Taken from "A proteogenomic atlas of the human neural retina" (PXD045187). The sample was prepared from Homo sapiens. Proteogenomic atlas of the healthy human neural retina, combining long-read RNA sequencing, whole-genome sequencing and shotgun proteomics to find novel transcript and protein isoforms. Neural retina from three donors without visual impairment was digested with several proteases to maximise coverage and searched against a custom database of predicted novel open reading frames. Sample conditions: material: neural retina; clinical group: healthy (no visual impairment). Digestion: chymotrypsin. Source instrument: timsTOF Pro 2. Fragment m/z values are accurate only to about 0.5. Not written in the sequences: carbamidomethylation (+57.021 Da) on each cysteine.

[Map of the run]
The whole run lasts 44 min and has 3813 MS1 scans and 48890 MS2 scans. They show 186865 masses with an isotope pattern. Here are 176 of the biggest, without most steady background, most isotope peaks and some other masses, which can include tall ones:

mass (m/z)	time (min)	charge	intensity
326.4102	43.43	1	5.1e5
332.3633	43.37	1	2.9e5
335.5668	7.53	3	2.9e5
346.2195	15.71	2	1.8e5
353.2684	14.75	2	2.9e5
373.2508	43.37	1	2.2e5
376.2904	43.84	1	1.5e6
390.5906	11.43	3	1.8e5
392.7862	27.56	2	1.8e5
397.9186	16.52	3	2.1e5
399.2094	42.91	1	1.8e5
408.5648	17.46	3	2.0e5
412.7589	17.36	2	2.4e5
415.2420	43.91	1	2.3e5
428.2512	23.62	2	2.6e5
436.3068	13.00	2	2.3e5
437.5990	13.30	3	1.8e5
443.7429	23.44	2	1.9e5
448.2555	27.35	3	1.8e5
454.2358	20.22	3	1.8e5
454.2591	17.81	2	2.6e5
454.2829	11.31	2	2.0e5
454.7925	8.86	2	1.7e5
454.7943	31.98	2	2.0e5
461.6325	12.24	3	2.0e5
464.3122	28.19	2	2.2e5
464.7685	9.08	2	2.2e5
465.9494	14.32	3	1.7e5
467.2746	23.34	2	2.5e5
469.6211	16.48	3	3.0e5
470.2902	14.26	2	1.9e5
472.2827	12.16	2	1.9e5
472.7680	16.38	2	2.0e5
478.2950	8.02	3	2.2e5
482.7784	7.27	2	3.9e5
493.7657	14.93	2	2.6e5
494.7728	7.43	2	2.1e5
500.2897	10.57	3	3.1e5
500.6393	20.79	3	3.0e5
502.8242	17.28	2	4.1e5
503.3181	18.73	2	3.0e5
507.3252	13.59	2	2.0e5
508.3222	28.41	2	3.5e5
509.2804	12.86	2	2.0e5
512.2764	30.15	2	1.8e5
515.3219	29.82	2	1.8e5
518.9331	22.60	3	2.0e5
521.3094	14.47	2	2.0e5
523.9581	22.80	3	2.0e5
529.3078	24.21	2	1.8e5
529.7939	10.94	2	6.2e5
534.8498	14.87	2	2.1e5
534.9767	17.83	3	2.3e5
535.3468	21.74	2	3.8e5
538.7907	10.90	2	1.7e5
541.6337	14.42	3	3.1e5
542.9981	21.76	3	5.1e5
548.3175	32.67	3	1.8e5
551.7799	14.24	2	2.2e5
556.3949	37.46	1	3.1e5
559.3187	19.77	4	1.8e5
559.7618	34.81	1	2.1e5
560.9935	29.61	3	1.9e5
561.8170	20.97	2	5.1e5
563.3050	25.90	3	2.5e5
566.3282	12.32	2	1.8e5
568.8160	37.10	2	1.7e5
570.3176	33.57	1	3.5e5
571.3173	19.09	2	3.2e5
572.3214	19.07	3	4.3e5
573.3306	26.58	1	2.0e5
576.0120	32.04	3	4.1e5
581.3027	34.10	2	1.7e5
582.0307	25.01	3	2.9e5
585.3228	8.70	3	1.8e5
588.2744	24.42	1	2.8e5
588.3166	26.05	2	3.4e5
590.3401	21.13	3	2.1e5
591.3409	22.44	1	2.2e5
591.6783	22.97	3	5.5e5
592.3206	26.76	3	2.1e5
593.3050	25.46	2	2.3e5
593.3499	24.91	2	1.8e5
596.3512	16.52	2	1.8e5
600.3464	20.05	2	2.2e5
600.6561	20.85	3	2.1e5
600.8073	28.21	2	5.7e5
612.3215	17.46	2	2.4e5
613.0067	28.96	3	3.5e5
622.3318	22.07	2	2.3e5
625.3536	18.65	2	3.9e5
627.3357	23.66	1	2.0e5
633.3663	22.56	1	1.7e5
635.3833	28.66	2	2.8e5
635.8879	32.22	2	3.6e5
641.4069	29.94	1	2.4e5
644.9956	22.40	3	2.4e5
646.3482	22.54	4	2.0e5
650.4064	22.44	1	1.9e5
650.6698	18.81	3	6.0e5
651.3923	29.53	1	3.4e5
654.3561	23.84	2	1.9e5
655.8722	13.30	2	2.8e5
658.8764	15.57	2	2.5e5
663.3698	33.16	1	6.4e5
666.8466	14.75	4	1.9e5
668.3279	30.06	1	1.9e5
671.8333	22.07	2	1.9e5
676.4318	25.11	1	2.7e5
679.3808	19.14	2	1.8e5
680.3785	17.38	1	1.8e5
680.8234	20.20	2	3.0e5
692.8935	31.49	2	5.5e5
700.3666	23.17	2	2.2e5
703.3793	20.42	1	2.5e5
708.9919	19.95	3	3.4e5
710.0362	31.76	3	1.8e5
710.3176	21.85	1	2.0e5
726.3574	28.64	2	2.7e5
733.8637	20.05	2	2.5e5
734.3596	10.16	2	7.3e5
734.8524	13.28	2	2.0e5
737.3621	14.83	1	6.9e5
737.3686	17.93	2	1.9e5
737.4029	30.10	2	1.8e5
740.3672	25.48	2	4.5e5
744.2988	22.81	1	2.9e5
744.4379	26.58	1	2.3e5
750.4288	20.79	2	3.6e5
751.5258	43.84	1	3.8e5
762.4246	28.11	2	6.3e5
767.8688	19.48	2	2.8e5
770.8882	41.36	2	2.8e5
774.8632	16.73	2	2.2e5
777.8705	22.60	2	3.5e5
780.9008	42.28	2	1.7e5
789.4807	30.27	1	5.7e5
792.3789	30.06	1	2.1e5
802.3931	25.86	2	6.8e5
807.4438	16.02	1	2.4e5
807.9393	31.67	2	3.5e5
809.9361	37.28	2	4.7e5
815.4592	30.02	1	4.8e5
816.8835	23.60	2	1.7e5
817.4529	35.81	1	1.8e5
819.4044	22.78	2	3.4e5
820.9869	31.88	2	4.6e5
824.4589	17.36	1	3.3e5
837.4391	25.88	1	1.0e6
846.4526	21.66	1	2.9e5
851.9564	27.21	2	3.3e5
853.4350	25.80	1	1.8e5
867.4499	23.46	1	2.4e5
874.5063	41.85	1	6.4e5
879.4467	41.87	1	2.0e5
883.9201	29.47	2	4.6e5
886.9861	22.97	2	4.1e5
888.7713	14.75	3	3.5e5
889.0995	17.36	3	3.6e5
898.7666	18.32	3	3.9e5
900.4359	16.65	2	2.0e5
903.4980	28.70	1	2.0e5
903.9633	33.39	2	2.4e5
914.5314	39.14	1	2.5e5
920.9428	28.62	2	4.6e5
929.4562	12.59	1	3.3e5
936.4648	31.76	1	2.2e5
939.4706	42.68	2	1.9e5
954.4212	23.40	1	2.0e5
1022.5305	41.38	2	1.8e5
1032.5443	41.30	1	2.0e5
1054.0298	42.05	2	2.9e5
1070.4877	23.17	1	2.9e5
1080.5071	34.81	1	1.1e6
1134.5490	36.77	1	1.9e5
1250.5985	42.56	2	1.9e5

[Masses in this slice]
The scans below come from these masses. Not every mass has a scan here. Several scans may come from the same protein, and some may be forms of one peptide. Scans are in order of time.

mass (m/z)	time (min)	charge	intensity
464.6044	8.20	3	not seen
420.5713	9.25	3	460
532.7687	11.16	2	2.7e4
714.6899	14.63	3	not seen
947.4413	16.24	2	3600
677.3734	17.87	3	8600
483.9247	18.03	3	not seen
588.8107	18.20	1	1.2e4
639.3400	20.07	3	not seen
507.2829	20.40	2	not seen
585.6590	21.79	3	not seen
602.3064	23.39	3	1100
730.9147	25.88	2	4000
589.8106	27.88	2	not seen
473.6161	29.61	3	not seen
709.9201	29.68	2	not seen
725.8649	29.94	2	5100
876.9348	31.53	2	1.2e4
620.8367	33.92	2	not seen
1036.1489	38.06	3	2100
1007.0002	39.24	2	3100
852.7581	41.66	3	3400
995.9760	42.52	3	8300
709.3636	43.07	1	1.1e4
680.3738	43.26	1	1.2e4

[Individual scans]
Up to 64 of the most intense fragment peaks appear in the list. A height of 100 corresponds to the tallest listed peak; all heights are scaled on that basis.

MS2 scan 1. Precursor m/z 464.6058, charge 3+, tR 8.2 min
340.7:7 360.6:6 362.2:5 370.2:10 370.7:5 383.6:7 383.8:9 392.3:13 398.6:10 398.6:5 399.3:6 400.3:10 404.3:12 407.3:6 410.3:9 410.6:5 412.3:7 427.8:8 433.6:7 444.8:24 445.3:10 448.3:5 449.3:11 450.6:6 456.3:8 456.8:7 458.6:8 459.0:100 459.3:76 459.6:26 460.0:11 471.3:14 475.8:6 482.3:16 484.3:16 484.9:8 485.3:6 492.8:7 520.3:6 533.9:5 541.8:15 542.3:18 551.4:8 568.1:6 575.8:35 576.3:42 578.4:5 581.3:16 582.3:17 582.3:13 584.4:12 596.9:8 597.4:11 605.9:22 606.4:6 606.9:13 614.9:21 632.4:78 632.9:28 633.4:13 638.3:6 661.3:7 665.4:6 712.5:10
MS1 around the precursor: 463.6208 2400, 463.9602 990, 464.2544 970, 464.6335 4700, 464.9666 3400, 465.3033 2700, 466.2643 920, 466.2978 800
Sequence: KIARDKVVGKDY (firm)
From: F-actin-capping protein subunit beta (CAPZB, P47756)
Ions assigned:
340.7 7 none
360.6 6 none
362.2 5 none
370.2 10 none
370.7 5 none
383.6 7 none
383.8 9 none
392.3 13 none
398.6 10 none
398.6 5 none
399.3 6 none
400.3 10 none
404.3 12 none
407.3 6 none
410.3 9 none
410.6 5 none
412.3 7 none
427.8 8 none
433.6 7 none
444.8 24 none
445.3 10 none
448.3 5 none
449.3 11 none
450.6 6 none
456.3 8 none
456.8 7 none
458.6 8 none
459.0 100 p-H2O 3+
459.3 76 none
459.6 26 none
460.0 11 none
471.3 14 none
475.8 6 none
482.3 16 y4
484.3 16 b9 2+
484.9 8 none
485.3 6 none
492.8 7 none
520.3 6 none
533.9 5 none
541.8 15 none
542.3 18 none
551.4 8 none
568.1 6 none
575.8 35 y10 2+
576.3 42 none
578.4 5 none
581.3 16 y5
582.3 17 none
582.3 13 none
584.4 12 b5
596.9 8 none
597.4 11 none
605.9 22 b11 2+
606.4 6 none
606.9 13 none
614.9 21 none
632.4 78 y11 2+
632.9 28 none
633.4 13 none
638.3 6 none
661.3 7 none
665.4 6 none
712.5 10 b6

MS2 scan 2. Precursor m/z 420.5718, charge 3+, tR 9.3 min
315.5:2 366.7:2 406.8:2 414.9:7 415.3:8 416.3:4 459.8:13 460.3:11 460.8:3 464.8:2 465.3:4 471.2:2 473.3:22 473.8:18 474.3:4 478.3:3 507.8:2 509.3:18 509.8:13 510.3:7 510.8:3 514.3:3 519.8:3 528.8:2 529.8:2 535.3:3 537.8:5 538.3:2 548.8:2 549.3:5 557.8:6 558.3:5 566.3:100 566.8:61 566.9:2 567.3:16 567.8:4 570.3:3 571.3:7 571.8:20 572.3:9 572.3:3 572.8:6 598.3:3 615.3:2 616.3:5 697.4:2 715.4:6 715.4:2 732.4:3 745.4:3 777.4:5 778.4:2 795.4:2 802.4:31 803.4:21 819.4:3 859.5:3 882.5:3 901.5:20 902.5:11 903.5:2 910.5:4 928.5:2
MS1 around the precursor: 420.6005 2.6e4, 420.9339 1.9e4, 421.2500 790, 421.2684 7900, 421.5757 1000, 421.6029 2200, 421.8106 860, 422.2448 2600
Sequence: not identified

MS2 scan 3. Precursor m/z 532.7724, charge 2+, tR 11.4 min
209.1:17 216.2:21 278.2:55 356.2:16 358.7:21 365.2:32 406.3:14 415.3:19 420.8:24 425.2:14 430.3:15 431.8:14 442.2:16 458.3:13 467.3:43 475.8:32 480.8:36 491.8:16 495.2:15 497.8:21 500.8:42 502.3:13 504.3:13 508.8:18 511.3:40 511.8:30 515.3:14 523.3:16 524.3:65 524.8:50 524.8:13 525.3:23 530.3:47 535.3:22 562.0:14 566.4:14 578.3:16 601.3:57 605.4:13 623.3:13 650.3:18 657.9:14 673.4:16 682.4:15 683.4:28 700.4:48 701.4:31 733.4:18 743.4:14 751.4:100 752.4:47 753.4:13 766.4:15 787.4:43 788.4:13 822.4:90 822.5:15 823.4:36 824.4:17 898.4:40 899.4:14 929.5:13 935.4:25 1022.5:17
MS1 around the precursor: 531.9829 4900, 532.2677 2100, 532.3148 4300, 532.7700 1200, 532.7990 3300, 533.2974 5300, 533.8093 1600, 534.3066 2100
Sequence: NKATDAVSKM (firm)
From: Sorting nexin-1 (SNX1, Q13596)
Ions assigned:
209.1 17 none
216.2 21 none
278.2 55 y2
356.2 16 none
358.7 21 none
365.2 32 y3
406.3 14 none
415.3 19 b4
420.8 24 none
425.2 14 none
430.3 15 none
431.8 14 none
442.2 16 none
458.3 13 none
467.3 43 none
475.8 32 y9 2+
480.8 36 none
491.8 16 none
495.2 15 none
497.8 21 none
500.8 42 none
502.3 13 a5
504.3 13 none
508.8 18 none
511.3 40 none
511.8 30 none
515.3 14 none
523.3 16 none
524.3 65 none
524.8 50 none
524.8 13 none
525.3 23 none
530.3 47 b5
535.3 22 y5
562.0 14 none
566.4 14 none
578.3 16 none
601.3 57 b6
605.4 13 none
623.3 13 none
650.3 18 y6
657.9 14 none
673.4 16 none
682.4 15 b7-H2O
683.4 28 b7-NH3
700.4 48 b7
701.4 31 none
733.4 18 y7-H2O
743.4 14 none
751.4 100 y7
752.4 47 y7 iso1
753.4 13 none
766.4 15 none
787.4 43 b8
788.4 13 b8 iso1
822.4 90 y8
822.5 15 none
823.4 36 none
824.4 17 none
898.4 40 none
899.4 14 none
929.5 13 none
935.4 25 none
1022.5 17 none

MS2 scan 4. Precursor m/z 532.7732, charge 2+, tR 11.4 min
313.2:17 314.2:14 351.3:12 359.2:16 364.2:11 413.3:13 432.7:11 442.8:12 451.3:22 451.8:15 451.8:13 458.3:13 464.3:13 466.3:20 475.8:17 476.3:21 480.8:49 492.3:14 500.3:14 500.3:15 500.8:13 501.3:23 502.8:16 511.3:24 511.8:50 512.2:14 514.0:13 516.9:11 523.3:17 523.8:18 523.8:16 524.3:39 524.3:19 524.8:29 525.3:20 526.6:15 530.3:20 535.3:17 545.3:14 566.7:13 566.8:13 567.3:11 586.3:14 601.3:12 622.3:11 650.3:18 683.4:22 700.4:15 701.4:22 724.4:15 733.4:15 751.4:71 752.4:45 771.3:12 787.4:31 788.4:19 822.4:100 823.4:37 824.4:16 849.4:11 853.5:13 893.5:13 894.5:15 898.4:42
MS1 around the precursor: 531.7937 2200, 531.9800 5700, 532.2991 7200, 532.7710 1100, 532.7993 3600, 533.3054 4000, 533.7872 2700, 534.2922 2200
Same precursor as scan 3 and at about the same time. Shared peaks include that scan's b6, b7, b8, y5, y6, y7, y8 and y9 2+.
Sequence: NKATDAVSKM (firm)
From: Sorting nexin-1 (SNX1, Q13596)
Ions assigned:
313.2 17 none
314.2 14 b3
351.3 12 none
359.2 16 none
364.2 11 none
413.3 13 none
432.7 11 none
442.8 12 none
451.3 22 none
451.8 15 none
451.8 13 none
458.3 13 none
464.3 13 y4
466.3 20 none
475.8 17 y9 2+
476.3 21 none
480.8 49 none
492.3 14 none
500.3 14 none
500.3 15 none
500.8 13 none
501.3 23 none
502.8 16 none
511.3 24 none
511.8 50 none
512.2 14 none
514.0 13 none
516.9 11 none
523.3 17 none
523.8 18 p-H2O 2+
523.8 16 none
524.3 39 none
524.3 19 none
524.8 29 none
525.3 20 none
526.6 15 none
530.3 20 b5
535.3 17 y5
545.3 14 none
566.7 13 none
566.8 13 none
567.3 11 none
586.3 14 none
601.3 12 b6
622.3 11 none
650.3 18 y6
683.4 22 b7-NH3
700.4 15 b7
701.4 22 none
724.4 15 none
733.4 15 y7-H2O
751.4 71 y7
752.4 45 none
771.3 12 none
787.4 31 b8
788.4 19 b8 iso1
822.4 100 y8
823.4 37 y8 iso1
824.4 16 none
849.4 11 none
853.5 13 none
893.5 13 none
894.5 15 none
898.4 42 b9-NH3

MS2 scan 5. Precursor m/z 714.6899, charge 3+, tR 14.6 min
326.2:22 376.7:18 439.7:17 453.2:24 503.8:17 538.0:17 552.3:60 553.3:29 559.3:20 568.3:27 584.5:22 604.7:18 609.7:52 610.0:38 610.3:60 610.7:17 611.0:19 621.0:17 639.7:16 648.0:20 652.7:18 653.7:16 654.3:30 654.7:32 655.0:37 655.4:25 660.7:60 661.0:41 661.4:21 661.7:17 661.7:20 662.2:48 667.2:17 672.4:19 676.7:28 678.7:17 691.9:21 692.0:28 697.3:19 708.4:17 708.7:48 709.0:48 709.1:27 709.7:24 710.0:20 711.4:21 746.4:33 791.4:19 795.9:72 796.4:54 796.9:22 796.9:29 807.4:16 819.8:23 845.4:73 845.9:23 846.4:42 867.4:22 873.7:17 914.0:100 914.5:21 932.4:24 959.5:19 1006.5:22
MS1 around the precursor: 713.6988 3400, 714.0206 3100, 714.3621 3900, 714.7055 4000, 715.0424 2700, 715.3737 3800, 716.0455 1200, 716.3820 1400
Sequence: DSIHVVEVQEKSSGRTAHY (good)
From: F-actin-capping protein subunit beta (CAPZB, P47756)
Ions assigned:
326.2 22 b6 2+
376.7 18 none
439.7 17 none
453.2 24 b4
503.8 17 y9 2+
538.0 17 none
552.3 60 b5
553.3 29 b5 iso1
559.3 20 none
568.3 27 y10 2+
584.5 22 none
604.7 18 none
609.7 52 y16 3+
610.0 38 none
610.3 60 none
610.7 17 none
611.0 19 none
621.0 17 none
639.7 16 none
648.0 20 none
652.7 18 none
653.7 16 none
654.3 30 none
654.7 32 b18 3+
655.0 37 none
655.4 25 none
660.7 60 none
661.0 41 none
661.4 21 none
661.7 17 none
661.7 20 none
662.2 48 none
667.2 17 none
672.4 19 none
676.7 28 b12 2+ or y18 3+
678.7 17 none
691.9 21 none
692.0 28 none
697.3 19 none
708.4 17 none
708.7 48 p-H2O 3+
709.0 48 none
709.1 27 none
709.7 24 none
710.0 20 none
711.4 21 none
746.4 33 y13 2+
791.4 19 y7
795.9 72 y14 2+
796.4 54 none
796.9 22 none
796.9 29 none
807.4 16 none
819.8 23 none
845.4 73 y15 2+
845.9 23 none
846.4 42 none
867.4 22 none
873.7 17 none
914.0 100 y16 2+
914.5 21 none
932.4 24 none
959.5 19 none
1006.5 22 y9

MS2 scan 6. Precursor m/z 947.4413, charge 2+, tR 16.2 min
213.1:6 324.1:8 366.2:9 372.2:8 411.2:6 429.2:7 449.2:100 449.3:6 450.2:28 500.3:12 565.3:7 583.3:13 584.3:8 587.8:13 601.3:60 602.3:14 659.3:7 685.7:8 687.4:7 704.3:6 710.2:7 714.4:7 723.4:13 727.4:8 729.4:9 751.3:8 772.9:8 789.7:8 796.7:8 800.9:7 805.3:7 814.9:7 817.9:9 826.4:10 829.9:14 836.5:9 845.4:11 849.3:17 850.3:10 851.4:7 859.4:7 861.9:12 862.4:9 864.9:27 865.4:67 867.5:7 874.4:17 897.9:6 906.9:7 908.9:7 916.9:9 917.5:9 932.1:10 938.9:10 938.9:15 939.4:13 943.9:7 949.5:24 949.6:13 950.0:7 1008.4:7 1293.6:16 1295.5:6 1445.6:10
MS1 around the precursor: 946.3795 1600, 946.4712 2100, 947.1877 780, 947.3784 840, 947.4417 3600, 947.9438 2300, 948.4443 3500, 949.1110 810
Sequence: TAAQGATPSTKESSQPDAF (firm)
From: Nuclear pore complex protein Nup214 (NUP214, P35658)
Ions assigned:
213.1 6 none
324.1 8 none
366.2 9 none
372.2 8 b4
411.2 6 b5-H2O
429.2 7 b5
449.2 100 y4
449.3 6 none
450.2 28 none
500.3 12 b6
565.3 7 none
583.3 13 b7-H2O
584.3 8 none
587.8 13 none
601.3 60 b7
602.3 14 b7 iso1
659.3 7 b14 2+
685.7 8 none
687.4 7 none
704.3 6 none
710.2 7 none
714.4 7 none
723.4 13 b15 2+
727.4 8 none
729.4 9 none
751.3 8 y7
772.9 8 none
789.7 8 none
796.7 8 none
800.9 7 none
805.3 7 none
814.9 7 none
817.9 9 none
826.4 10 none
829.9 14 none
836.5 9 none
845.4 11 none
849.3 17 none
850.3 10 none
851.4 7 none
859.4 7 none
861.9 12 none
862.4 9 y8-H2O
864.9 27 b18 2+
865.4 67 none
867.5 7 none
874.4 17 none
897.9 6 none
906.9 7 none
908.9 7 none
916.9 9 none
917.5 9 none
932.1 10 none
938.9 10 none
938.9 15 none
939.4 13 p-NH3 2+
943.9 7 none
949.5 24 none
949.6 13 none
950.0 7 none
1008.4 7 y9
1293.6 16 y12
1295.5 6 none
1445.6 10 b15

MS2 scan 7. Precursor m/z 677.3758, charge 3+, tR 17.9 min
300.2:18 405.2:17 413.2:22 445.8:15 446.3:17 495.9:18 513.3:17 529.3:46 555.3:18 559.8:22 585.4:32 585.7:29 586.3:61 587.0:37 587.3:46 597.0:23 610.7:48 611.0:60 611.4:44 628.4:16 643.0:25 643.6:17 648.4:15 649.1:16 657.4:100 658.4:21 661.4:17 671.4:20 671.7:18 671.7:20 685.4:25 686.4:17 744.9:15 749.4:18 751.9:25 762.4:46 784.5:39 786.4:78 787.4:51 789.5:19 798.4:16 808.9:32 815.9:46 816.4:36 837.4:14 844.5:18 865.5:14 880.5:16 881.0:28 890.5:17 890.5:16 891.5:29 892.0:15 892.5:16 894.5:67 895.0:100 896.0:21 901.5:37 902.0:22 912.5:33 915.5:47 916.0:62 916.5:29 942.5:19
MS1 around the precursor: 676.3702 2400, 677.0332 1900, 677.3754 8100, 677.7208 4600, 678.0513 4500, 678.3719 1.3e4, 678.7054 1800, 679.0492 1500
Sequence: SIAKEGVVGAVEKTKQGVTE (firm)
From: Gamma-synuclein (SNCG, O76070)
Ions assigned:
300.2 18 none
405.2 17 y4
413.2 22 none
445.8 15 y8 2+
446.3 17 none
495.9 18 none
513.3 17 none
529.3 46 b5
555.3 18 none
559.8 22 y10 2+
585.4 32 none
585.7 29 none
586.3 61 b6
587.0 37 none
587.3 46 none
597.0 23 none
610.7 48 none
611.0 60 y18 3+
611.4 44 none
628.4 16 none
643.0 25 none
643.6 17 none
648.4 15 none
649.1 16 none
657.4 100 none
658.4 21 none
661.4 17 y6
671.4 20 none
671.7 18 none
671.7 20 p-H2O 3+
685.4 25 b7 or b14 2+
686.4 17 none
744.9 15 none
749.4 18 b15 2+
751.9 25 none
762.4 46 y7
784.5 39 b8
786.4 78 none
787.4 51 none
789.5 19 none
798.4 16 none
808.9 32 none
815.9 46 y16 2+
816.4 36 none
837.4 14 none
844.5 18 none
865.5 14 none
880.5 16 none
881.0 28 none
890.5 17 y8
890.5 16 none
891.5 29 b18 2+
892.0 15 none
892.5 16 none
894.5 67 none
895.0 100 none
896.0 21 none
901.5 37 none
902.0 22 none
912.5 33 b10
915.5 47 none
916.0 62 y18 2+
916.5 29 none
942.5 19 b19 2+

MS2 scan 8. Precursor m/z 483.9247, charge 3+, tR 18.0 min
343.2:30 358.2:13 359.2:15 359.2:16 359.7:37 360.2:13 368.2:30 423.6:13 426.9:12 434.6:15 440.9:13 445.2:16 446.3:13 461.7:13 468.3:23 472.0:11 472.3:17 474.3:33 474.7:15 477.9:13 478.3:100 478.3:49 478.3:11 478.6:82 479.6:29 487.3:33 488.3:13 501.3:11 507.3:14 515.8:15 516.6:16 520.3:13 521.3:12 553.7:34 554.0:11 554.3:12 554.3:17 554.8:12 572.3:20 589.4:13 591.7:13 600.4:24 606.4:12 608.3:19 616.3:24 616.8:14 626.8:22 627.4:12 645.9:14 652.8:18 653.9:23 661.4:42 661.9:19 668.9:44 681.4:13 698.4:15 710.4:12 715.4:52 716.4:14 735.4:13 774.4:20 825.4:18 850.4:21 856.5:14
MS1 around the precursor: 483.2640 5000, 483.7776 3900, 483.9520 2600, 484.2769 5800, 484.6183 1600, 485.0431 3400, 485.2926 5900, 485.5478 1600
Sequence: KDVGSLDEKMKSL (firm)
From: Protein S100-A13 (S100A13, Q99584)
Ions assigned:
343.2 30 b3
358.2 13 b7 2+
359.2 15 none
359.2 16 none
359.7 37 none
360.2 13 none
368.2 30 y6 2+
423.6 13 none
426.9 12 none
434.6 15 none
440.9 13 none
445.2 16 none
446.3 13 none
461.7 13 none
468.3 23 none
472.0 11 none
472.3 17 none
474.3 33 none
474.7 15 none
477.9 13 none
478.3 100 y4
478.3 49 none
478.3 11 none
478.6 82 none
479.6 29 none
487.3 33 b5
488.3 13 b5 iso1
501.3 11 none
507.3 14 none
515.8 15 none
516.6 16 none
520.3 13 none
521.3 12 none
553.7 34 none
554.0 11 none
554.3 12 none
554.3 17 y10 2+
554.8 12 none
572.3 20 none
589.4 13 y5-NH3
591.7 13 none
600.4 24 b6
606.4 12 y5
608.3 19 none
616.3 24 b11 2+
616.8 14 none
626.8 22 none
627.4 12 none
645.9 14 none
652.8 18 none
653.9 23 none
661.4 42 y12 2+
661.9 19 none
668.9 44 none
681.4 13 none
698.4 15 none
710.4 12 none
715.4 52 b7
716.4 14 b7 iso1
735.4 13 y6
774.4 20 none
825.4 18 none
850.4 21 y7
856.5 14 none

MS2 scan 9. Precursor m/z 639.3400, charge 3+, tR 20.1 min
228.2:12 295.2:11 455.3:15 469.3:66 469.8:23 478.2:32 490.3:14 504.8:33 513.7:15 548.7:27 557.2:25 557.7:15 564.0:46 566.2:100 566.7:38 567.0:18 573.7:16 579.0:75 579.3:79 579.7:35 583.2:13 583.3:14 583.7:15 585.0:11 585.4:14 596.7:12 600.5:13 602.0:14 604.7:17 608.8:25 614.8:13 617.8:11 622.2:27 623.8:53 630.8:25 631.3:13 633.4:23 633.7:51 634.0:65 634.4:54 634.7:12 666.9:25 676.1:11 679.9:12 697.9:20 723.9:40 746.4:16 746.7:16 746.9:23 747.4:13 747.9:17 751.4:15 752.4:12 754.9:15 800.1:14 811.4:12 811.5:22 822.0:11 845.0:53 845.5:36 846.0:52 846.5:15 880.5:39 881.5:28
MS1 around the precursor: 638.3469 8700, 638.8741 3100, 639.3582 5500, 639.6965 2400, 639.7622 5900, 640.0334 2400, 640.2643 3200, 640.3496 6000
Sequence: NIDKISEHVEEAKKLY (firm)
From: Syntaxin-3 (STX3, Q13277)
Ions assigned:
228.2 12 b2
295.2 11 y2
455.3 15 none
469.3 66 b8 2+
469.8 23 none
478.2 32 none
490.3 14 y8 2+
504.8 33 none
513.7 15 none
548.7 27 none
557.2 25 none
557.7 15 none
564.0 46 y14 3+
566.2 100 none
566.7 38 none
567.0 18 none
573.7 16 none
579.0 75 none
579.3 79 b15 3+
579.7 35 none
583.2 13 none
583.3 14 b10 2+
583.7 15 none
585.0 11 none
585.4 14 none
596.7 12 none
600.5 13 none
602.0 14 none
604.7 17 none
608.8 25 none
614.8 13 none
617.8 11 none
622.2 27 y5
623.8 53 y10 2+
630.8 25 none
631.3 13 none
633.4 23 none
633.7 51 p-H2O 3+
634.0 65 none
634.4 54 none
634.7 12 none
666.9 25 y11 2+
676.1 11 none
679.9 12 none
697.9 20 none
723.9 40 none
746.4 16 none
746.7 16 none
746.9 23 none
747.4 13 none
747.9 17 none
751.4 15 y6
752.4 12 none
754.9 15 none
800.1 14 none
811.4 12 none
811.5 22 b14 2+
822.0 11 none
845.0 53 y14 2+
845.5 36 none
846.0 52 none
846.5 15 none
880.5 39 y7
881.5 28 y7 iso1

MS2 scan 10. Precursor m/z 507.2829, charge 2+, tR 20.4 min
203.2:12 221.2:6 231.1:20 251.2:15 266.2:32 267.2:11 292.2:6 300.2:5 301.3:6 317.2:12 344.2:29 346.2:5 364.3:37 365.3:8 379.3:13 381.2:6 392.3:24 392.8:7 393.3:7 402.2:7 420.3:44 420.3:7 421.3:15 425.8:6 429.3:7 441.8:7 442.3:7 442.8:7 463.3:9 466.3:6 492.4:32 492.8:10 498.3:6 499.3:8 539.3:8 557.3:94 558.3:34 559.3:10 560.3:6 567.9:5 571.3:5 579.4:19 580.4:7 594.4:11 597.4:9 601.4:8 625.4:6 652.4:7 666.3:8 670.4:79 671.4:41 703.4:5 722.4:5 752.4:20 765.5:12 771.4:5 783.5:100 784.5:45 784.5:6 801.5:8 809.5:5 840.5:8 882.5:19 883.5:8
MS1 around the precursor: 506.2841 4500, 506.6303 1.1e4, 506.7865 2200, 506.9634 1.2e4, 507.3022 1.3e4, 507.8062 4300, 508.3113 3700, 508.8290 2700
Sequence: MVIIHKSW (firm)
From: Thioredoxin domain-containing protein 12 (TXNDC12, O95881)
Ions assigned:
203.2 12 a2
221.2 6 none
231.1 20 b2
251.2 15 none
266.2 32 none
267.2 11 none
292.2 6 y2
300.2 5 none
301.3 6 none
317.2 12 none
344.2 29 b3
346.2 5 none
364.3 37 none
365.3 8 none
379.3 13 none
381.2 6 none
392.3 24 y6 2+
392.8 7 none
393.3 7 none
402.2 7 y3-H2O
420.3 44 y3
420.3 7 none
421.3 15 none
425.8 6 none
429.3 7 a4
441.8 7 y7 2+
442.3 7 none
442.8 7 none
463.3 9 none
466.3 6 none
492.4 32 none
492.8 10 none
498.3 6 p-H2O 2+
499.3 8 none
539.3 8 y4-H2O
557.3 94 y4
558.3 34 y4 iso1
559.3 10 none
560.3 6 none
567.9 5 none
571.3 5 none
579.4 19 none
580.4 7 none
594.4 11 b5
597.4 9 none
601.4 8 none
625.4 6 none
652.4 7 y5-H2O
666.3 8 none
670.4 79 y5
671.4 41 y5 iso1
703.4 5 none
722.4 5 b6
752.4 20 none
765.5 12 y6-H2O
771.4 5 none
783.5 100 y6
784.5 45 y6 iso1
784.5 6 none
801.5 8 none
809.5 5 b7
840.5 8 none
882.5 19 y7
883.5 8 y7 iso1

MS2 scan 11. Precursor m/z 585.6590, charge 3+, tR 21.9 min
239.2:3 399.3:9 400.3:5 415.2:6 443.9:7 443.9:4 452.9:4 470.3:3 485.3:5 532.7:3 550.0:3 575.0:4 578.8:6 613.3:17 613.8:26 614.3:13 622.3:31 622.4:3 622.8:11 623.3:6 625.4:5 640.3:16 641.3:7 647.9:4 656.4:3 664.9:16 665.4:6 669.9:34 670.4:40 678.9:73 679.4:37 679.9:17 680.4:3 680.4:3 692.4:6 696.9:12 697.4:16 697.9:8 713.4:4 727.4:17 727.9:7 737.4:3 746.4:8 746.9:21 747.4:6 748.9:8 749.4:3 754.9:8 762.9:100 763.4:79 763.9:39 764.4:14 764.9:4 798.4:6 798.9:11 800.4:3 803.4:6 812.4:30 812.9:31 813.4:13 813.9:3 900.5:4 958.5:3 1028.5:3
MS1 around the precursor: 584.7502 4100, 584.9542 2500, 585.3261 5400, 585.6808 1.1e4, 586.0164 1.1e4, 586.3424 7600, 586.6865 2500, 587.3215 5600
Sequence: VRHALDAHQQSIPAVL (firm)
From: V-type proton ATPase subunit F (ATP6V1F, Q16864)
Ions assigned:
239.2 3 b2-NH3
399.3 9 y4
400.3 5 none
415.2 6 none
443.9 7 none
443.9 4 none
452.9 4 none
470.3 3 none
485.3 5 none
532.7 3 none
550.0 3 none
575.0 4 none
578.8 6 b10 2+
613.3 17 b11-H2O 2+
613.8 26 none
614.3 13 none
622.3 31 b11 2+
622.4 3 none
622.8 11 none
623.3 6 none
625.4 5 none
640.3 16 none
641.3 7 none
647.9 4 none
656.4 3 none
664.9 16 none
665.4 6 none
669.9 34 b12-H2O 2+
670.4 40 none
678.9 73 b12 2+
679.4 37 none
679.9 17 none
680.4 3 none
680.4 3 none
692.4 6 b6
696.9 12 none
697.4 16 none
697.9 8 none
713.4 4 none
727.4 17 y7 or b13 2+
727.9 7 none
737.4 3 none
746.4 8 b7-NH3
746.9 21 none
747.4 6 none
748.9 8 none
749.4 3 none
754.9 8 none
762.9 100 b14 2+
763.4 79 b7
763.9 39 none
764.4 14 none
764.9 4 none
798.4 6 none
798.9 11 none
800.4 3 none
803.4 6 none
812.4 30 b15 2+
812.9 31 none
813.4 13 none
813.9 3 none
900.5 4 b8
958.5 3 none
1028.5 3 b9

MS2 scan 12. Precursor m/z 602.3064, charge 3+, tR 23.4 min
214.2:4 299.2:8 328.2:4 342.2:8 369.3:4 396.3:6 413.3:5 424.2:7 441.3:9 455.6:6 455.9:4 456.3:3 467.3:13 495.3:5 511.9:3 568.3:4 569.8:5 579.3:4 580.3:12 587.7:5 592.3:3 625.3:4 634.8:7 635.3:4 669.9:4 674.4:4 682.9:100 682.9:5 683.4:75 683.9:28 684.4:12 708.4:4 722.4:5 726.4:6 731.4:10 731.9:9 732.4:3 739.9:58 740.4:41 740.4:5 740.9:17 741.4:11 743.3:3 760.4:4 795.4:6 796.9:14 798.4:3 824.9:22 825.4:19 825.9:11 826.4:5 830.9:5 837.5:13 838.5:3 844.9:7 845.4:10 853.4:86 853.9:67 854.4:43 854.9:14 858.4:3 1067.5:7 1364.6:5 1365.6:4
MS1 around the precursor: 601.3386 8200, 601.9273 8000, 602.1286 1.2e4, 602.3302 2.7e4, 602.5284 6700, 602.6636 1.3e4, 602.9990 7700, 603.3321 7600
Sequence: VGGLNPEATEEKIREY (firm)
From: Isoform 2 of Heterogeneous nuclear ribonucleoprotein A/B (HNRNPAB, Q99729-2) (or a close relative)
Ions assigned:
214.2 4 b3
299.2 8 a4
328.2 4 none
342.2 8 none
369.3 4 none
396.3 6 none
413.3 5 a5
424.2 7 b5-NH3
441.3 9 b5
455.6 6 none
455.9 4 none
456.3 3 none
467.3 13 y3
495.3 5 none
511.9 3 none
568.3 4 none
569.8 5 y9 2+
579.3 4 none
580.3 12 y4
587.7 5 none
592.3 3 none
625.3 4 none
634.8 7 none
635.3 4 none
669.9 4 b13 2+
674.4 4 none
682.9 100 y11 2+
682.9 5 none
683.4 75 none
683.9 28 none
684.4 12 none
708.4 4 y5
722.4 5 none
726.4 6 none
731.4 10 none
731.9 9 none
732.4 3 none
739.9 58 y12 2+
740.4 41 none
740.4 5 none
740.9 17 none
741.4 11 none
743.3 3 none
760.4 4 none
795.4 6 none
796.9 14 none
798.4 3 none
824.9 22 y14 2+
825.4 19 none
825.9 11 none
826.4 5 none
830.9 5 none
837.5 13 y6
838.5 3 y6 iso1
844.9 7 none
845.4 10 none
853.4 86 y15 2+
853.9 67 none
854.4 43 none
854.9 14 none
858.4 3 none
1067.5 7 y8
1364.6 5 y11
1365.6 4 y11 iso1

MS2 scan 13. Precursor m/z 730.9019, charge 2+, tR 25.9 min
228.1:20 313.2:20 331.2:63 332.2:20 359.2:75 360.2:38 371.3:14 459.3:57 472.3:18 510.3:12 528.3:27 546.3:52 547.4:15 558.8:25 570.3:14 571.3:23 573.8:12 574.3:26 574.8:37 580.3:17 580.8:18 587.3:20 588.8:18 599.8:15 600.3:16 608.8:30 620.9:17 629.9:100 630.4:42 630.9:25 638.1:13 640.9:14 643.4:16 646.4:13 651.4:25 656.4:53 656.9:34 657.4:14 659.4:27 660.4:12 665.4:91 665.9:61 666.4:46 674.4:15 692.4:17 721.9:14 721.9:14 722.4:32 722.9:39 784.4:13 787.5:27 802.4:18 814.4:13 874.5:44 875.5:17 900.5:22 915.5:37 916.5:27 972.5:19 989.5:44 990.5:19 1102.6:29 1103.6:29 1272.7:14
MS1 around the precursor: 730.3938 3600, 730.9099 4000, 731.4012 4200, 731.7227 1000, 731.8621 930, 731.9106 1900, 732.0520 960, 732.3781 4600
Sequence: TSGIIDSQISKQAL (firm)
From: Syntaxin-3 (STX3, Q13277)
Ions assigned:
228.1 20 b3-H2O
313.2 20 y3-H2O
331.2 63 y3
332.2 20 none
359.2 75 b4
360.2 38 none
371.3 14 none
459.3 57 y4
472.3 18 b5
510.3 12 none
528.3 27 y5-H2O
546.3 52 y5
547.4 15 y5 iso1
558.8 25 none
570.3 14 none
571.3 23 none
573.8 12 none
574.3 26 none
574.8 37 none
580.3 17 none
580.8 18 none
587.3 20 b6
588.8 18 none
599.8 15 none
600.3 16 none
608.8 30 none
620.9 17 none
629.9 100 b12 2+
630.4 42 none
630.9 25 none
638.1 13 none
640.9 14 none
643.4 16 none
646.4 13 a7
651.4 25 none
656.4 53 b7-H2O
656.9 34 none
657.4 14 none
659.4 27 y6
660.4 12 y6 iso1
665.4 91 b13 2+
665.9 61 none
666.4 46 none
674.4 15 b7
692.4 17 none
721.9 14 p-H2O 2+
721.9 14 none
722.4 32 none
722.9 39 none
784.4 13 b8-H2O
787.5 27 y7
802.4 18 b8
814.4 13 none
874.5 44 y8
875.5 17 y8 iso1
900.5 22 none
915.5 37 b9
916.5 27 b9 iso1
972.5 19 y9-NH3
989.5 44 y9
990.5 19 y9 iso1
1102.6 29 y10
1103.6 29 none
1272.7 14 y12

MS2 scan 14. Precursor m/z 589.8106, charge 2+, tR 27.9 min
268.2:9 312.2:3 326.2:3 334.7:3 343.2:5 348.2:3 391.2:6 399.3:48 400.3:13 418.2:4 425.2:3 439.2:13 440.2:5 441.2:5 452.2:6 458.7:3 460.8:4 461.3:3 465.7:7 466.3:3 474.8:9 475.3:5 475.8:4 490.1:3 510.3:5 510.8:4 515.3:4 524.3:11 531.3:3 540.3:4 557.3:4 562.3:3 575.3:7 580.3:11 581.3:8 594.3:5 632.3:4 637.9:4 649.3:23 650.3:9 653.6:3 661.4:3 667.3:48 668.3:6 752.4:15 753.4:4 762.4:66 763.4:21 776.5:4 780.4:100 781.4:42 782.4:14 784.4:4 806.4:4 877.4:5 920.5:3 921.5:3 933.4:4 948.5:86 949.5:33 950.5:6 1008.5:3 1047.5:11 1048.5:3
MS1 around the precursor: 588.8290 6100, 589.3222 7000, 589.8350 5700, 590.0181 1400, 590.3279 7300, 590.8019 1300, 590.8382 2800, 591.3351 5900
Compared with scan 11, this peptide measures about 576.35 Da lighter. Shared peaks include scan 11's y4. Moved by the same mass, divided by the ion's charge: scan 11's b9 to 452.2 (b4 here), b14 2+ to 474.8 (b9 2+ here), b15 2+ to 524.3 (b10 2+ here).
Sequence: DAHQQSIPAVL (firm)
From: V-type proton ATPase subunit F (ATP6V1F, Q16864)
Ions assigned:
268.2 9 none
312.2 3 none
326.2 3 none
334.7 3 none
343.2 5 none
348.2 3 none
391.2 6 none
399.3 48 y4
400.3 13 y4 iso1
418.2 4 none
425.2 3 none
439.2 13 b8 2+
440.2 5 none
441.2 5 none
452.2 6 b4
458.7 3 none
460.8 4 none
461.3 3 none
465.7 7 none
466.3 3 none
474.8 9 b9 2+
475.3 5 none
475.8 4 none
490.1 3 none
510.3 5 none
510.8 4 none
515.3 4 none
524.3 11 b10 2+
531.3 3 none
540.3 4 none
557.3 4 none
562.3 3 b5-H2O
575.3 7 none
580.3 11 b5
581.3 8 none
594.3 5 none
632.3 4 none
637.9 4 none
649.3 23 b6-H2O
650.3 9 none
653.6 3 none
661.4 3 none
667.3 48 b6
668.3 6 b6 iso1
752.4 15 a7
753.4 4 none
762.4 66 b7-H2O
763.4 21 none
776.5 4 none
780.4 100 b7
781.4 42 b7 iso1
782.4 14 none
784.4 4 none
806.4 4 none
877.4 5 b8
920.5 3 a9
921.5 3 none
933.4 4 none
948.5 86 b9
949.5 33 b9 iso1
950.5 6 none
1008.5 3 none
1047.5 11 b10
1048.5 3 b10 iso1

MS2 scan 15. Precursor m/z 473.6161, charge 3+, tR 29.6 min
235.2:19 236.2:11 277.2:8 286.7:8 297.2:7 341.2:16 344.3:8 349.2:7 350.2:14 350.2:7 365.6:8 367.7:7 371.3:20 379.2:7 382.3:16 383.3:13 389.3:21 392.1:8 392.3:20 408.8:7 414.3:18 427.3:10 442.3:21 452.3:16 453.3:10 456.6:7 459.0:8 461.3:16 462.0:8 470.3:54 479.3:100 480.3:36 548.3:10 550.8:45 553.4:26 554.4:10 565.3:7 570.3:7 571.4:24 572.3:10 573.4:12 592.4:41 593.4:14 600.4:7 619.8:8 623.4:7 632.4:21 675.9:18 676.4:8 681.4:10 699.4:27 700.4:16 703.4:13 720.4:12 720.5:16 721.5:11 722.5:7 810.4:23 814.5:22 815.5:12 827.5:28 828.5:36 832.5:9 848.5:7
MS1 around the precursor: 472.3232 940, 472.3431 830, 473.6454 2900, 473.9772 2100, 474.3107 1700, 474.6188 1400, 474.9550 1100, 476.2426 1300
Sequence: KELVTQQLPHLL (firm)
From: Protein S100-A13 (S100A13, Q99584)
Ions assigned:
235.2 19 none
236.2 11 none
277.2 8 none
286.7 8 none
297.2 7 none
341.2 16 none
344.3 8 none
349.2 7 none
350.2 14 b6 2+
350.2 7 none
365.6 8 none
367.7 7 none
371.3 20 b3
379.2 7 none
382.3 16 y3
383.3 13 none
389.3 21 none
392.1 8 none
392.3 20 none
408.8 7 none
414.3 18 b7 2+
427.3 10 none
442.3 21 a4
452.3 16 b4-H2O
453.3 10 none
456.6 7 none
459.0 8 none
461.3 16 y4-H2O
462.0 8 b8-H2O 2+
470.3 54 b4
479.3 100 y4
480.3 36 y4 iso1
548.3 10 none
550.8 45 none
553.4 26 b5-H2O
554.4 10 none
565.3 7 none
570.3 7 none
571.4 24 b5
572.3 10 b5 iso1
573.4 12 none
592.4 41 y5
593.4 14 y5 iso1
600.4 7 none
619.8 8 none
623.4 7 none
632.4 21 none
675.9 18 none
676.4 8 none
681.4 10 b6-H2O
699.4 27 b6
700.4 16 none
703.4 13 none
720.4 12 none
720.5 16 y6
721.5 11 none
722.5 7 none
810.4 23 none
814.5 22 none
815.5 12 none
827.5 28 b7
828.5 36 none
832.5 9 none
848.5 7 y7

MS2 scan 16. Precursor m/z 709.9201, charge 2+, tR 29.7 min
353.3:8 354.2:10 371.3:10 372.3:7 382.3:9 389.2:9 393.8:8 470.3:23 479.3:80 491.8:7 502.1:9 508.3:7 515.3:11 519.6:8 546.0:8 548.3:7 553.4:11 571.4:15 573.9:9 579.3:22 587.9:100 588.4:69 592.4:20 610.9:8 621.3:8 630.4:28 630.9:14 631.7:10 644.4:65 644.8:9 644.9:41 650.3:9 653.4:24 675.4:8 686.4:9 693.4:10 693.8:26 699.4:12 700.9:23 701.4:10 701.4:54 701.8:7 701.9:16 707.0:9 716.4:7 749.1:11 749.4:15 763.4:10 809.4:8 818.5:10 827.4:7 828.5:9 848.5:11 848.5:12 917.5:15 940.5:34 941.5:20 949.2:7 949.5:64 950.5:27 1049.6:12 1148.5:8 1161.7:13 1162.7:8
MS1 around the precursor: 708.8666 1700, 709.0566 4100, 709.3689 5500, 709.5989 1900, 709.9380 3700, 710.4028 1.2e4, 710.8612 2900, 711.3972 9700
Same neutral mass as scan 15, at another charge and at about the same time. Recurring here: scan 15's b4, b5, b6, b7, y3, y4, y5 and y7.
Sequence: KELVTQQLPHLL (firm)
From: Protein S100-A13 (S100A13, Q99584)
Ions assigned:
353.3 8 b3-H2O
354.2 10 b3-NH3
371.3 10 b3
372.3 7 none
382.3 9 y3
389.2 9 none
393.8 8 none
470.3 23 b4
479.3 80 y4
491.8 7 none
502.1 9 none
508.3 7 none
515.3 11 none
519.6 8 none
546.0 8 none
548.3 7 none
553.4 11 b5-H2O
571.4 15 b5
573.9 9 none
579.3 22 none
587.9 100 b10 2+
588.4 69 none
592.4 20 y5
610.9 8 none
621.3 8 none
630.4 28 none
630.9 14 none
631.7 10 none
644.4 65 b11 2+
644.8 9 none
644.9 41 none
650.3 9 none
653.4 24 none
675.4 8 none
686.4 9 none
693.4 10 none
693.8 26 none
699.4 12 b6
700.9 23 p-H2O 2+
701.4 10 none
701.4 54 none
701.8 7 none
701.9 16 none
707.0 9 none
716.4 7 none
749.1 11 none
749.4 15 none
763.4 10 none
809.4 8 b7-H2O
818.5 10 none
827.4 7 b7
828.5 9 none
848.5 11 none
848.5 12 y7
917.5 15 none
940.5 34 b8
941.5 20 b8 iso1
949.2 7 none
949.5 64 y8
950.5 27 y8 iso1
1049.6 12 none
1148.5 8 none
1161.7 13 y10
1162.7 8 y10 iso1

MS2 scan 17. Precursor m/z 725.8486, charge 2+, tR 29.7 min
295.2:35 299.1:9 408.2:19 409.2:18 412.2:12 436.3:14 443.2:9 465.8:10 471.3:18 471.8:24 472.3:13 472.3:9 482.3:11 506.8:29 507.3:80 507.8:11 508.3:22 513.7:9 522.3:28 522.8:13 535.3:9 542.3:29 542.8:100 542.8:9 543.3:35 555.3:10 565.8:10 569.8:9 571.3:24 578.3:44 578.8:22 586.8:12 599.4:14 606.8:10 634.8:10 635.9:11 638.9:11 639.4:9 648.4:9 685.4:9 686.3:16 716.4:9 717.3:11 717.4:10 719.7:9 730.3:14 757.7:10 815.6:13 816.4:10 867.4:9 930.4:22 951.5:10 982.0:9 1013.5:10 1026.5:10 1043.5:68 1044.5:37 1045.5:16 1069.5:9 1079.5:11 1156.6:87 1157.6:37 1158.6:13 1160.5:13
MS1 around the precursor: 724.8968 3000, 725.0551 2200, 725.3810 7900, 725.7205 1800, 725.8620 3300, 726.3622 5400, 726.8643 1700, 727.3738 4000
Sequence: LAEEKDEDLLFE (firm)
From: V-type proton ATPase subunit D (ATP6V1D, Q9Y5K8)
Ions assigned:
295.2 35 y2
299.1 9 none
408.2 19 y3
409.2 18 none
412.2 12 none
436.3 14 none
443.2 9 b4
465.8 10 none
471.3 18 none
471.8 24 none
472.3 13 none
472.3 9 none
482.3 11 none
506.8 29 none
507.3 80 none
507.8 11 none
508.3 22 none
513.7 9 none
522.3 28 none
522.8 13 none
535.3 9 none
542.3 29 none
542.8 100 none
542.8 9 none
543.3 35 a5
555.3 10 none
565.8 10 none
569.8 9 none
571.3 24 b5
578.3 44 none
578.8 22 none
586.8 12 none
599.4 14 none
606.8 10 none
634.8 10 none
635.9 11 none
638.9 11 none
639.4 9 none
648.4 9 none
685.4 9 none
686.3 16 b6
716.4 9 none
717.3 11 none
717.4 10 none
719.7 9 none
730.3 14 none
757.7 10 none
815.6 13 none
816.4 10 none
867.4 9 none
930.4 22 b8
951.5 10 none
982.0 9 none
1013.5 10 none
1026.5 10 b9-NH3
1043.5 68 b9
1044.5 37 b9 iso1
1045.5 16 none
1069.5 9 none
1079.5 11 none
1156.6 87 b10
1157.6 37 b10 iso1
1158.6 13 none
1160.5 13 none

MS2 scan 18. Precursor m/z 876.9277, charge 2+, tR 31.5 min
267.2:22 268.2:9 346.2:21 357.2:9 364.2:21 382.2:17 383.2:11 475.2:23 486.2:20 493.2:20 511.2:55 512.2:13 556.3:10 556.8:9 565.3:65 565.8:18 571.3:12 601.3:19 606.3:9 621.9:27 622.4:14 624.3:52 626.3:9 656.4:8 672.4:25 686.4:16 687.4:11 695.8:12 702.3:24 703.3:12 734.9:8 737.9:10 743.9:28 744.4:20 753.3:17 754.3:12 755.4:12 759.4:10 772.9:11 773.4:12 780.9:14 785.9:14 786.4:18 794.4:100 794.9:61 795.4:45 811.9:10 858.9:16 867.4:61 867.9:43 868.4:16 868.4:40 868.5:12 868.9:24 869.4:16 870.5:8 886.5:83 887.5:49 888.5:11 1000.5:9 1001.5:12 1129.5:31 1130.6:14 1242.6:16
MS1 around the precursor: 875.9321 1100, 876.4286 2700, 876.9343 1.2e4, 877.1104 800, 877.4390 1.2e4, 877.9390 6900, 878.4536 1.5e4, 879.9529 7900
Sequence: VVEKDTTINEIEDTF (firm)
From: V-type proton ATPase subunit F (ATP6V1F, Q16864)
Ions assigned:
267.2 22 y2
268.2 9 none
346.2 21 none
357.2 9 none
364.2 21 y3-H2O
382.2 17 y3
383.2 11 none
475.2 23 none
486.2 20 none
493.2 20 y4-H2O
511.2 55 y4
512.2 13 y4 iso1
556.3 10 none
556.8 9 none
565.3 65 b10 2+
565.8 18 none
571.3 12 b5
601.3 19 none
606.3 9 y5-H2O
621.9 27 none
622.4 14 none
624.3 52 y5
626.3 9 none
656.4 8 none
672.4 25 b6
686.4 16 none
687.4 11 none
695.8 12 none
702.3 24 none
703.3 12 none
734.9 8 none
737.9 10 none
743.9 28 none
744.4 20 none
753.3 17 y6
754.3 12 none
755.4 12 b7-H2O
759.4 10 none
772.9 11 none
773.4 12 b7
780.9 14 none
785.9 14 none
786.4 18 none
794.4 100 b14 2+
794.9 61 none
795.4 45 none
811.9 10 none
858.9 16 none
867.4 61 y7
867.9 43 p-H2O 2+
868.4 16 none
868.4 40 none
868.5 12 none
868.9 24 none
869.4 16 none
870.5 8 none
886.5 83 b8
887.5 49 b8 iso1
888.5 11 none
1000.5 9 b9
1001.5 12 none
1129.5 31 b10
1130.6 14 b10 iso1
1242.6 16 b11

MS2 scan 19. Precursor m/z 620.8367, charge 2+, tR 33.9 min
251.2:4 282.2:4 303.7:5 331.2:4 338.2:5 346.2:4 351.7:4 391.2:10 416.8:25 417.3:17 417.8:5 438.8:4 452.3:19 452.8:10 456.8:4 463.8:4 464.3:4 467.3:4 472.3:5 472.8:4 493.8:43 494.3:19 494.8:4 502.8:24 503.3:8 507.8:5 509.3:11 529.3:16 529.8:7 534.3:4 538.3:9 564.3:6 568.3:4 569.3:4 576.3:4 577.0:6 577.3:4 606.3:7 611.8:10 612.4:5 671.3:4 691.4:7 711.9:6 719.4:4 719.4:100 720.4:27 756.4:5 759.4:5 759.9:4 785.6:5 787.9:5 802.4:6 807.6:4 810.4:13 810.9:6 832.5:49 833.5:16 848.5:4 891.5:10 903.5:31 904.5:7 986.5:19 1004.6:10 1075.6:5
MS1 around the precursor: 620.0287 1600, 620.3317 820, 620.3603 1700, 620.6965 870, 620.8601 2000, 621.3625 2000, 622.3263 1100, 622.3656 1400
Sequence: GHSLGGPLIATAF (firm)
From: RNA-binding protein Musashi homolog 1 (MSI1, O43347)
Ions assigned:
251.2 4 none
282.2 4 b3
303.7 5 none
331.2 4 none
338.2 5 y3
346.2 4 none
351.7 4 none
391.2 10 y4-H2O
416.8 25 b9 2+
417.3 17 none
417.8 5 none
438.8 4 none
452.3 19 b5
452.8 10 none
456.8 4 none
463.8 4 none
464.3 4 none
467.3 4 none
472.3 5 none
472.8 4 none
493.8 43 b11-H2O 2+
494.3 19 none
494.8 4 none
502.8 24 b11 2+
503.3 8 none
507.8 5 none
509.3 11 b6
529.3 16 none
529.8 7 none
534.3 4 none
538.3 9 b12 2+
564.3 6 none
568.3 4 none
569.3 4 none
576.3 4 none
577.0 6 none
577.3 4 none
606.3 7 b7
611.8 10 p-H2O 2+
612.4 5 none
671.3 4 none
691.4 7 a8
711.9 6 none
719.4 4 none
719.4 100 b8
720.4 27 b8 iso1
756.4 5 none
759.4 5 none
759.9 4 none
785.6 5 none
787.9 5 none
802.4 6 none
807.6 4 none
810.4 13 none
810.9 6 none
832.5 49 b9
833.5 16 b9 iso1
848.5 4 none
891.5 10 none
903.5 31 b10
904.5 7 b10 iso1
986.5 19 b11-H2O
1004.6 10 b11
1075.6 5 b12

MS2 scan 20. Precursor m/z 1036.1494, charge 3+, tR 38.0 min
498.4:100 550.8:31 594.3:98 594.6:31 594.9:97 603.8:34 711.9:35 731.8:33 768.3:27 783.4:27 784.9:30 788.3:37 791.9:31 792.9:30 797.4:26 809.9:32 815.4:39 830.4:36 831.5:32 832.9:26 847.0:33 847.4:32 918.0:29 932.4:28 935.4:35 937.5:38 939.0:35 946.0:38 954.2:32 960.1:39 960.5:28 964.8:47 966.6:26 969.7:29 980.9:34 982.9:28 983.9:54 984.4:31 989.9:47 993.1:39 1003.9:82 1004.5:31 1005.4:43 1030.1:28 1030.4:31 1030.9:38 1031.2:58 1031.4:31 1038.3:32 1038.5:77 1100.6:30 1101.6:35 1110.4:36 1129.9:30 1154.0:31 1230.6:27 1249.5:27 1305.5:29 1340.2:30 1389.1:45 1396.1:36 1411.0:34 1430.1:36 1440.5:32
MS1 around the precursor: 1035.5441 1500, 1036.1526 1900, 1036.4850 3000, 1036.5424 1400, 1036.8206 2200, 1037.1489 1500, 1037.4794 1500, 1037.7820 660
Sequence: VMVNLEDEEEPKDEDFSPDGGYIPRIL (good)
From: Thioredoxin domain-containing protein 12 (TXNDC12, O95881)
Ions assigned:
498.4 100 y4
550.8 31 none
594.3 98 none
594.6 31 none
594.9 97 none
603.8 34 none
711.9 35 none
731.8 33 none
768.3 27 none
783.4 27 b7-H2O
784.9 30 none
788.3 37 none
791.9 31 none
792.9 30 none
797.4 26 none
809.9 32 none
815.4 39 none
830.4 36 none
831.5 32 none
832.9 26 none
847.0 33 none
847.4 32 y15 2+
918.0 29 none
932.4 28 none
935.4 35 none
937.5 38 none
939.0 35 none
946.0 38 none
954.2 32 none
960.1 39 y17 2+
960.5 28 none
964.8 47 none
966.6 26 none
969.7 29 none
980.9 34 none
982.9 28 none
983.9 54 none
984.4 31 none
989.9 47 none
993.1 39 none
1003.9 82 b17 2+
1004.5 31 none
1005.4 43 none
1030.1 28 none
1030.4 31 p-H2O 3+
1030.9 38 none
1031.2 58 none
1031.4 31 none
1038.3 32 none
1038.5 77 none
1100.6 30 y10
1101.6 35 none
1110.4 36 b19 2+
1129.9 30 none
1154.0 31 y20 2+
1230.6 27 none
1249.5 27 none
1305.5 29 b23 2+
1340.2 30 none
1389.1 45 y24 2+
1396.1 36 none
1411.0 34 none
1430.1 36 none
1440.5 32 none

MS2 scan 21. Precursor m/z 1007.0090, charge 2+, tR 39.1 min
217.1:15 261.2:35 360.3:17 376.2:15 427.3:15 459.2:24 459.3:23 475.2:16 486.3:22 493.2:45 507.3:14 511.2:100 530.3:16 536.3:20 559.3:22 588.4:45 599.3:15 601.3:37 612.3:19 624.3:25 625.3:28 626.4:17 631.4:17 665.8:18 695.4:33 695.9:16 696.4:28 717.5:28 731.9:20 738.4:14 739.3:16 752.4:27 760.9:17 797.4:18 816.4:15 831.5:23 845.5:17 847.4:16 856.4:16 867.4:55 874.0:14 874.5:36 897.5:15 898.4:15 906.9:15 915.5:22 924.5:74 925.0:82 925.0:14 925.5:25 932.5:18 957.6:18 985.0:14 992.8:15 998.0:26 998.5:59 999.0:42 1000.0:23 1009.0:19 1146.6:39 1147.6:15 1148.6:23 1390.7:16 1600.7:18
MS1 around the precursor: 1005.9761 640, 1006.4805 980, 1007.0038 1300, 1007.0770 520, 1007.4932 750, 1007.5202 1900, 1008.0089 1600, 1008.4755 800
Relative to scan 18, this peptide measures about 260.16 Da heavier. Shared peaks include scan 18's y4, y5 and y7. Shifted by that mass, divided by the ion's charge: scan 18's b5 to 831.5 (b7 here), b6 to 932.5 (b8 here), b8 to 1146.6 (b10 here), b10 2+ to 695.4 (b12 2+ here).
Sequence: FLVVEKDTTINEIEDTF (firm)
From: V-type proton ATPase subunit F (ATP6V1F, Q16864)
Ions assigned:
217.1 15 none
261.2 35 b2
360.3 17 b3
376.2 15 none
427.3 15 none
459.2 24 b4
459.3 23 none
475.2 16 none
486.3 22 none
493.2 45 y4-H2O
507.3 14 none
511.2 100 y4
530.3 16 none
536.3 20 none
559.3 22 none
588.4 45 b5
599.3 15 none
601.3 37 none
612.3 19 none
624.3 25 y5
625.3 28 none
626.4 17 none
631.4 17 none
665.8 18 none
695.4 33 b12 2+
695.9 16 none
696.4 28 none
717.5 28 none
731.9 20 none
738.4 14 none
739.3 16 none
752.4 27 none
760.9 17 none
797.4 18 none
816.4 15 b14 2+
831.5 23 b7
845.5 17 none
847.4 16 none
856.4 16 none
867.4 55 y7
874.0 14 b15 2+
874.5 36 none
897.5 15 none
898.4 15 none
906.9 15 none
915.5 22 b8-NH3
924.5 74 b16 2+ or y16-H2O 2+
925.0 82 none
925.0 14 none
925.5 25 none
932.5 18 b8
957.6 18 none
985.0 14 none
992.8 15 none
998.0 26 p-H2O 2+
998.5 59 none
999.0 42 none
1000.0 23 none
1009.0 19 none
1146.6 39 b10
1147.6 15 b10 iso1
1148.6 23 none
1390.7 16 none
1600.7 18 none

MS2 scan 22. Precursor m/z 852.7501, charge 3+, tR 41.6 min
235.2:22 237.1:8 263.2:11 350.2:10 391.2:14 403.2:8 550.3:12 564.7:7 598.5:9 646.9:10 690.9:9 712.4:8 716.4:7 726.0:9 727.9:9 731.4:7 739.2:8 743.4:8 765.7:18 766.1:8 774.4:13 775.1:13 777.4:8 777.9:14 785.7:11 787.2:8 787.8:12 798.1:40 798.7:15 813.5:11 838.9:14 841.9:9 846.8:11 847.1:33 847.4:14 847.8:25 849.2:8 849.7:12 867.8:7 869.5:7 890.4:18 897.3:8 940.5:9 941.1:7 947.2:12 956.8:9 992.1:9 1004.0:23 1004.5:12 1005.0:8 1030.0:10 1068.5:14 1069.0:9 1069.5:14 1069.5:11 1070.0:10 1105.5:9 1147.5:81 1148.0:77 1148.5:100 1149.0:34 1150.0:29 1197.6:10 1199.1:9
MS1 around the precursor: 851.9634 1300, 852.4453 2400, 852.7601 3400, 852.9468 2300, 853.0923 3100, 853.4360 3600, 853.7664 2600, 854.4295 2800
Sequence: YVSAEQVVQGMKEAQERLTGDAF (good)
From: Thioredoxin domain-containing protein 12 (TXNDC12, O95881)
Ions assigned:
235.2 22 a2
237.1 8 y2
263.2 11 b2
350.2 10 b3
391.2 14 y4-H2O
403.2 8 b4-H2O
550.3 12 b5
564.7 7 none
598.5 9 none
646.9 10 none
690.9 9 none
712.4 8 none
716.4 7 b13-H2O 2+
726.0 9 none
727.9 9 none
731.4 7 none
739.2 8 none
743.4 8 none
765.7 18 y21 3+
766.1 8 none
774.4 13 b21 3+
775.1 13 none
777.4 8 b7
777.9 14 none
785.7 11 none
787.2 8 none
787.8 12 none
798.1 40 b22 3+
798.7 15 y22 3+
813.5 11 none
838.9 14 none
841.9 9 none
846.8 11 none
847.1 33 p-H2O 3+
847.4 14 none
847.8 25 none
849.2 8 none
849.7 12 none
867.8 7 none
869.5 7 none
890.4 18 y16 2+ or y8-H2O
897.3 8 none
940.5 9 y17 2+
941.1 7 none
947.2 12 none
956.8 9 none
992.1 9 none
1004.0 23 y18 2+
1004.5 12 b9
1005.0 8 none
1030.0 10 none
1068.5 14 y19 2+
1069.0 9 none
1069.5 14 none
1069.5 11 none
1070.0 10 none
1105.5 9 none
1147.5 81 y21 2+
1148.0 77 none
1148.5 100 none
1149.0 34 none
1150.0 29 none
1197.6 10 y22 2+
1199.1 9 none

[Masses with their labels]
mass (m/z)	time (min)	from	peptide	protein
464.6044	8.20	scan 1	KIARDKVVGKDY	CAPZB
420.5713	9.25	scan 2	unlabelled	-
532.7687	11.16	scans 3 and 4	NKATDAVSKM	SNX1
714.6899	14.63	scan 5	DSIHVVEVQEKSSGRTAHY	CAPZB
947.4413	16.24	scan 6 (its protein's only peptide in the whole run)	TAAQGATPSTKESSQPDAF	NUP214 (rests on one peptide)
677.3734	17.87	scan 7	SIAKEGVVGAVEKTKQGVTE	SNCG
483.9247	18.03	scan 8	KDVGSLDEKMKSL	S100A13
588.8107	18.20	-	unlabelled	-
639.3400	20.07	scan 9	NIDKISEHVEEAKKLY	STX3
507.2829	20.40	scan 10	MVIIHKSW	TXNDC12
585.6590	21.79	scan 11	VRHALDAHQQSIPAVL	ATP6V1F
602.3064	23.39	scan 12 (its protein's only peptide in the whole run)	VGGLNPEATEEKIREY	HNRNPAB (or a close relative) (rests on one peptide)
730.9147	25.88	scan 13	TSGIIDSQISKQAL	STX3
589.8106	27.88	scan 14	DAHQQSIPAVL	ATP6V1F
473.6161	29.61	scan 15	KELVTQQLPHLL	S100A13
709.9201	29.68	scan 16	KELVTQQLPHLL	S100A13
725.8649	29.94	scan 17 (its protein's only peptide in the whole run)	LAEEKDEDLLFE	ATP6V1D (rests on one peptide)
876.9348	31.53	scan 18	VVEKDTTINEIEDTF	ATP6V1F
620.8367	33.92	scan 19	GHSLGGPLIATAF	MSI1
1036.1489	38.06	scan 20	VMVNLEDEEEPKDEDFSPDGGYIPRIL	TXNDC12
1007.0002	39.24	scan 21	FLVVEKDTTINEIEDTF	ATP6V1F
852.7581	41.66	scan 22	YVSAEQVVQGMKEAQERLTGDAF	TXNDC12
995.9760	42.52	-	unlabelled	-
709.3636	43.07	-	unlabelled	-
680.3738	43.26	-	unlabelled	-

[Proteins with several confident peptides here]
- Scans 1 and 5: 2 peptides of F-actin-capping protein subunit beta (CAPZB, P47756). These scans cover residues 48-59 and 149-167 of its 272 residues.
- Scans 8, 15 and 16: 2 peptides of Protein S100-A13 (S100A13, Q99584). These scans cover residues 39-63 of its 98 residues.
- Scans 9 and 13: 2 peptides of Syntaxin-3 (STX3, Q13277). These scans cover residues 45-60 and 178-191 of its 289 residues.
- Scans 10, 20 and 22: 3 peptides of Thioredoxin domain-containing protein 12 (TXNDC12, O95881). These scans cover residues 58-65, 90-116 and 141-163 of its 172 residues.
- Scans 11, 14, 18 and 21: 4 peptides of V-type proton ATPase subunit F (ATP6V1F, Q16864). These scans cover residues 36-52 and 74-89 of its 119 residues.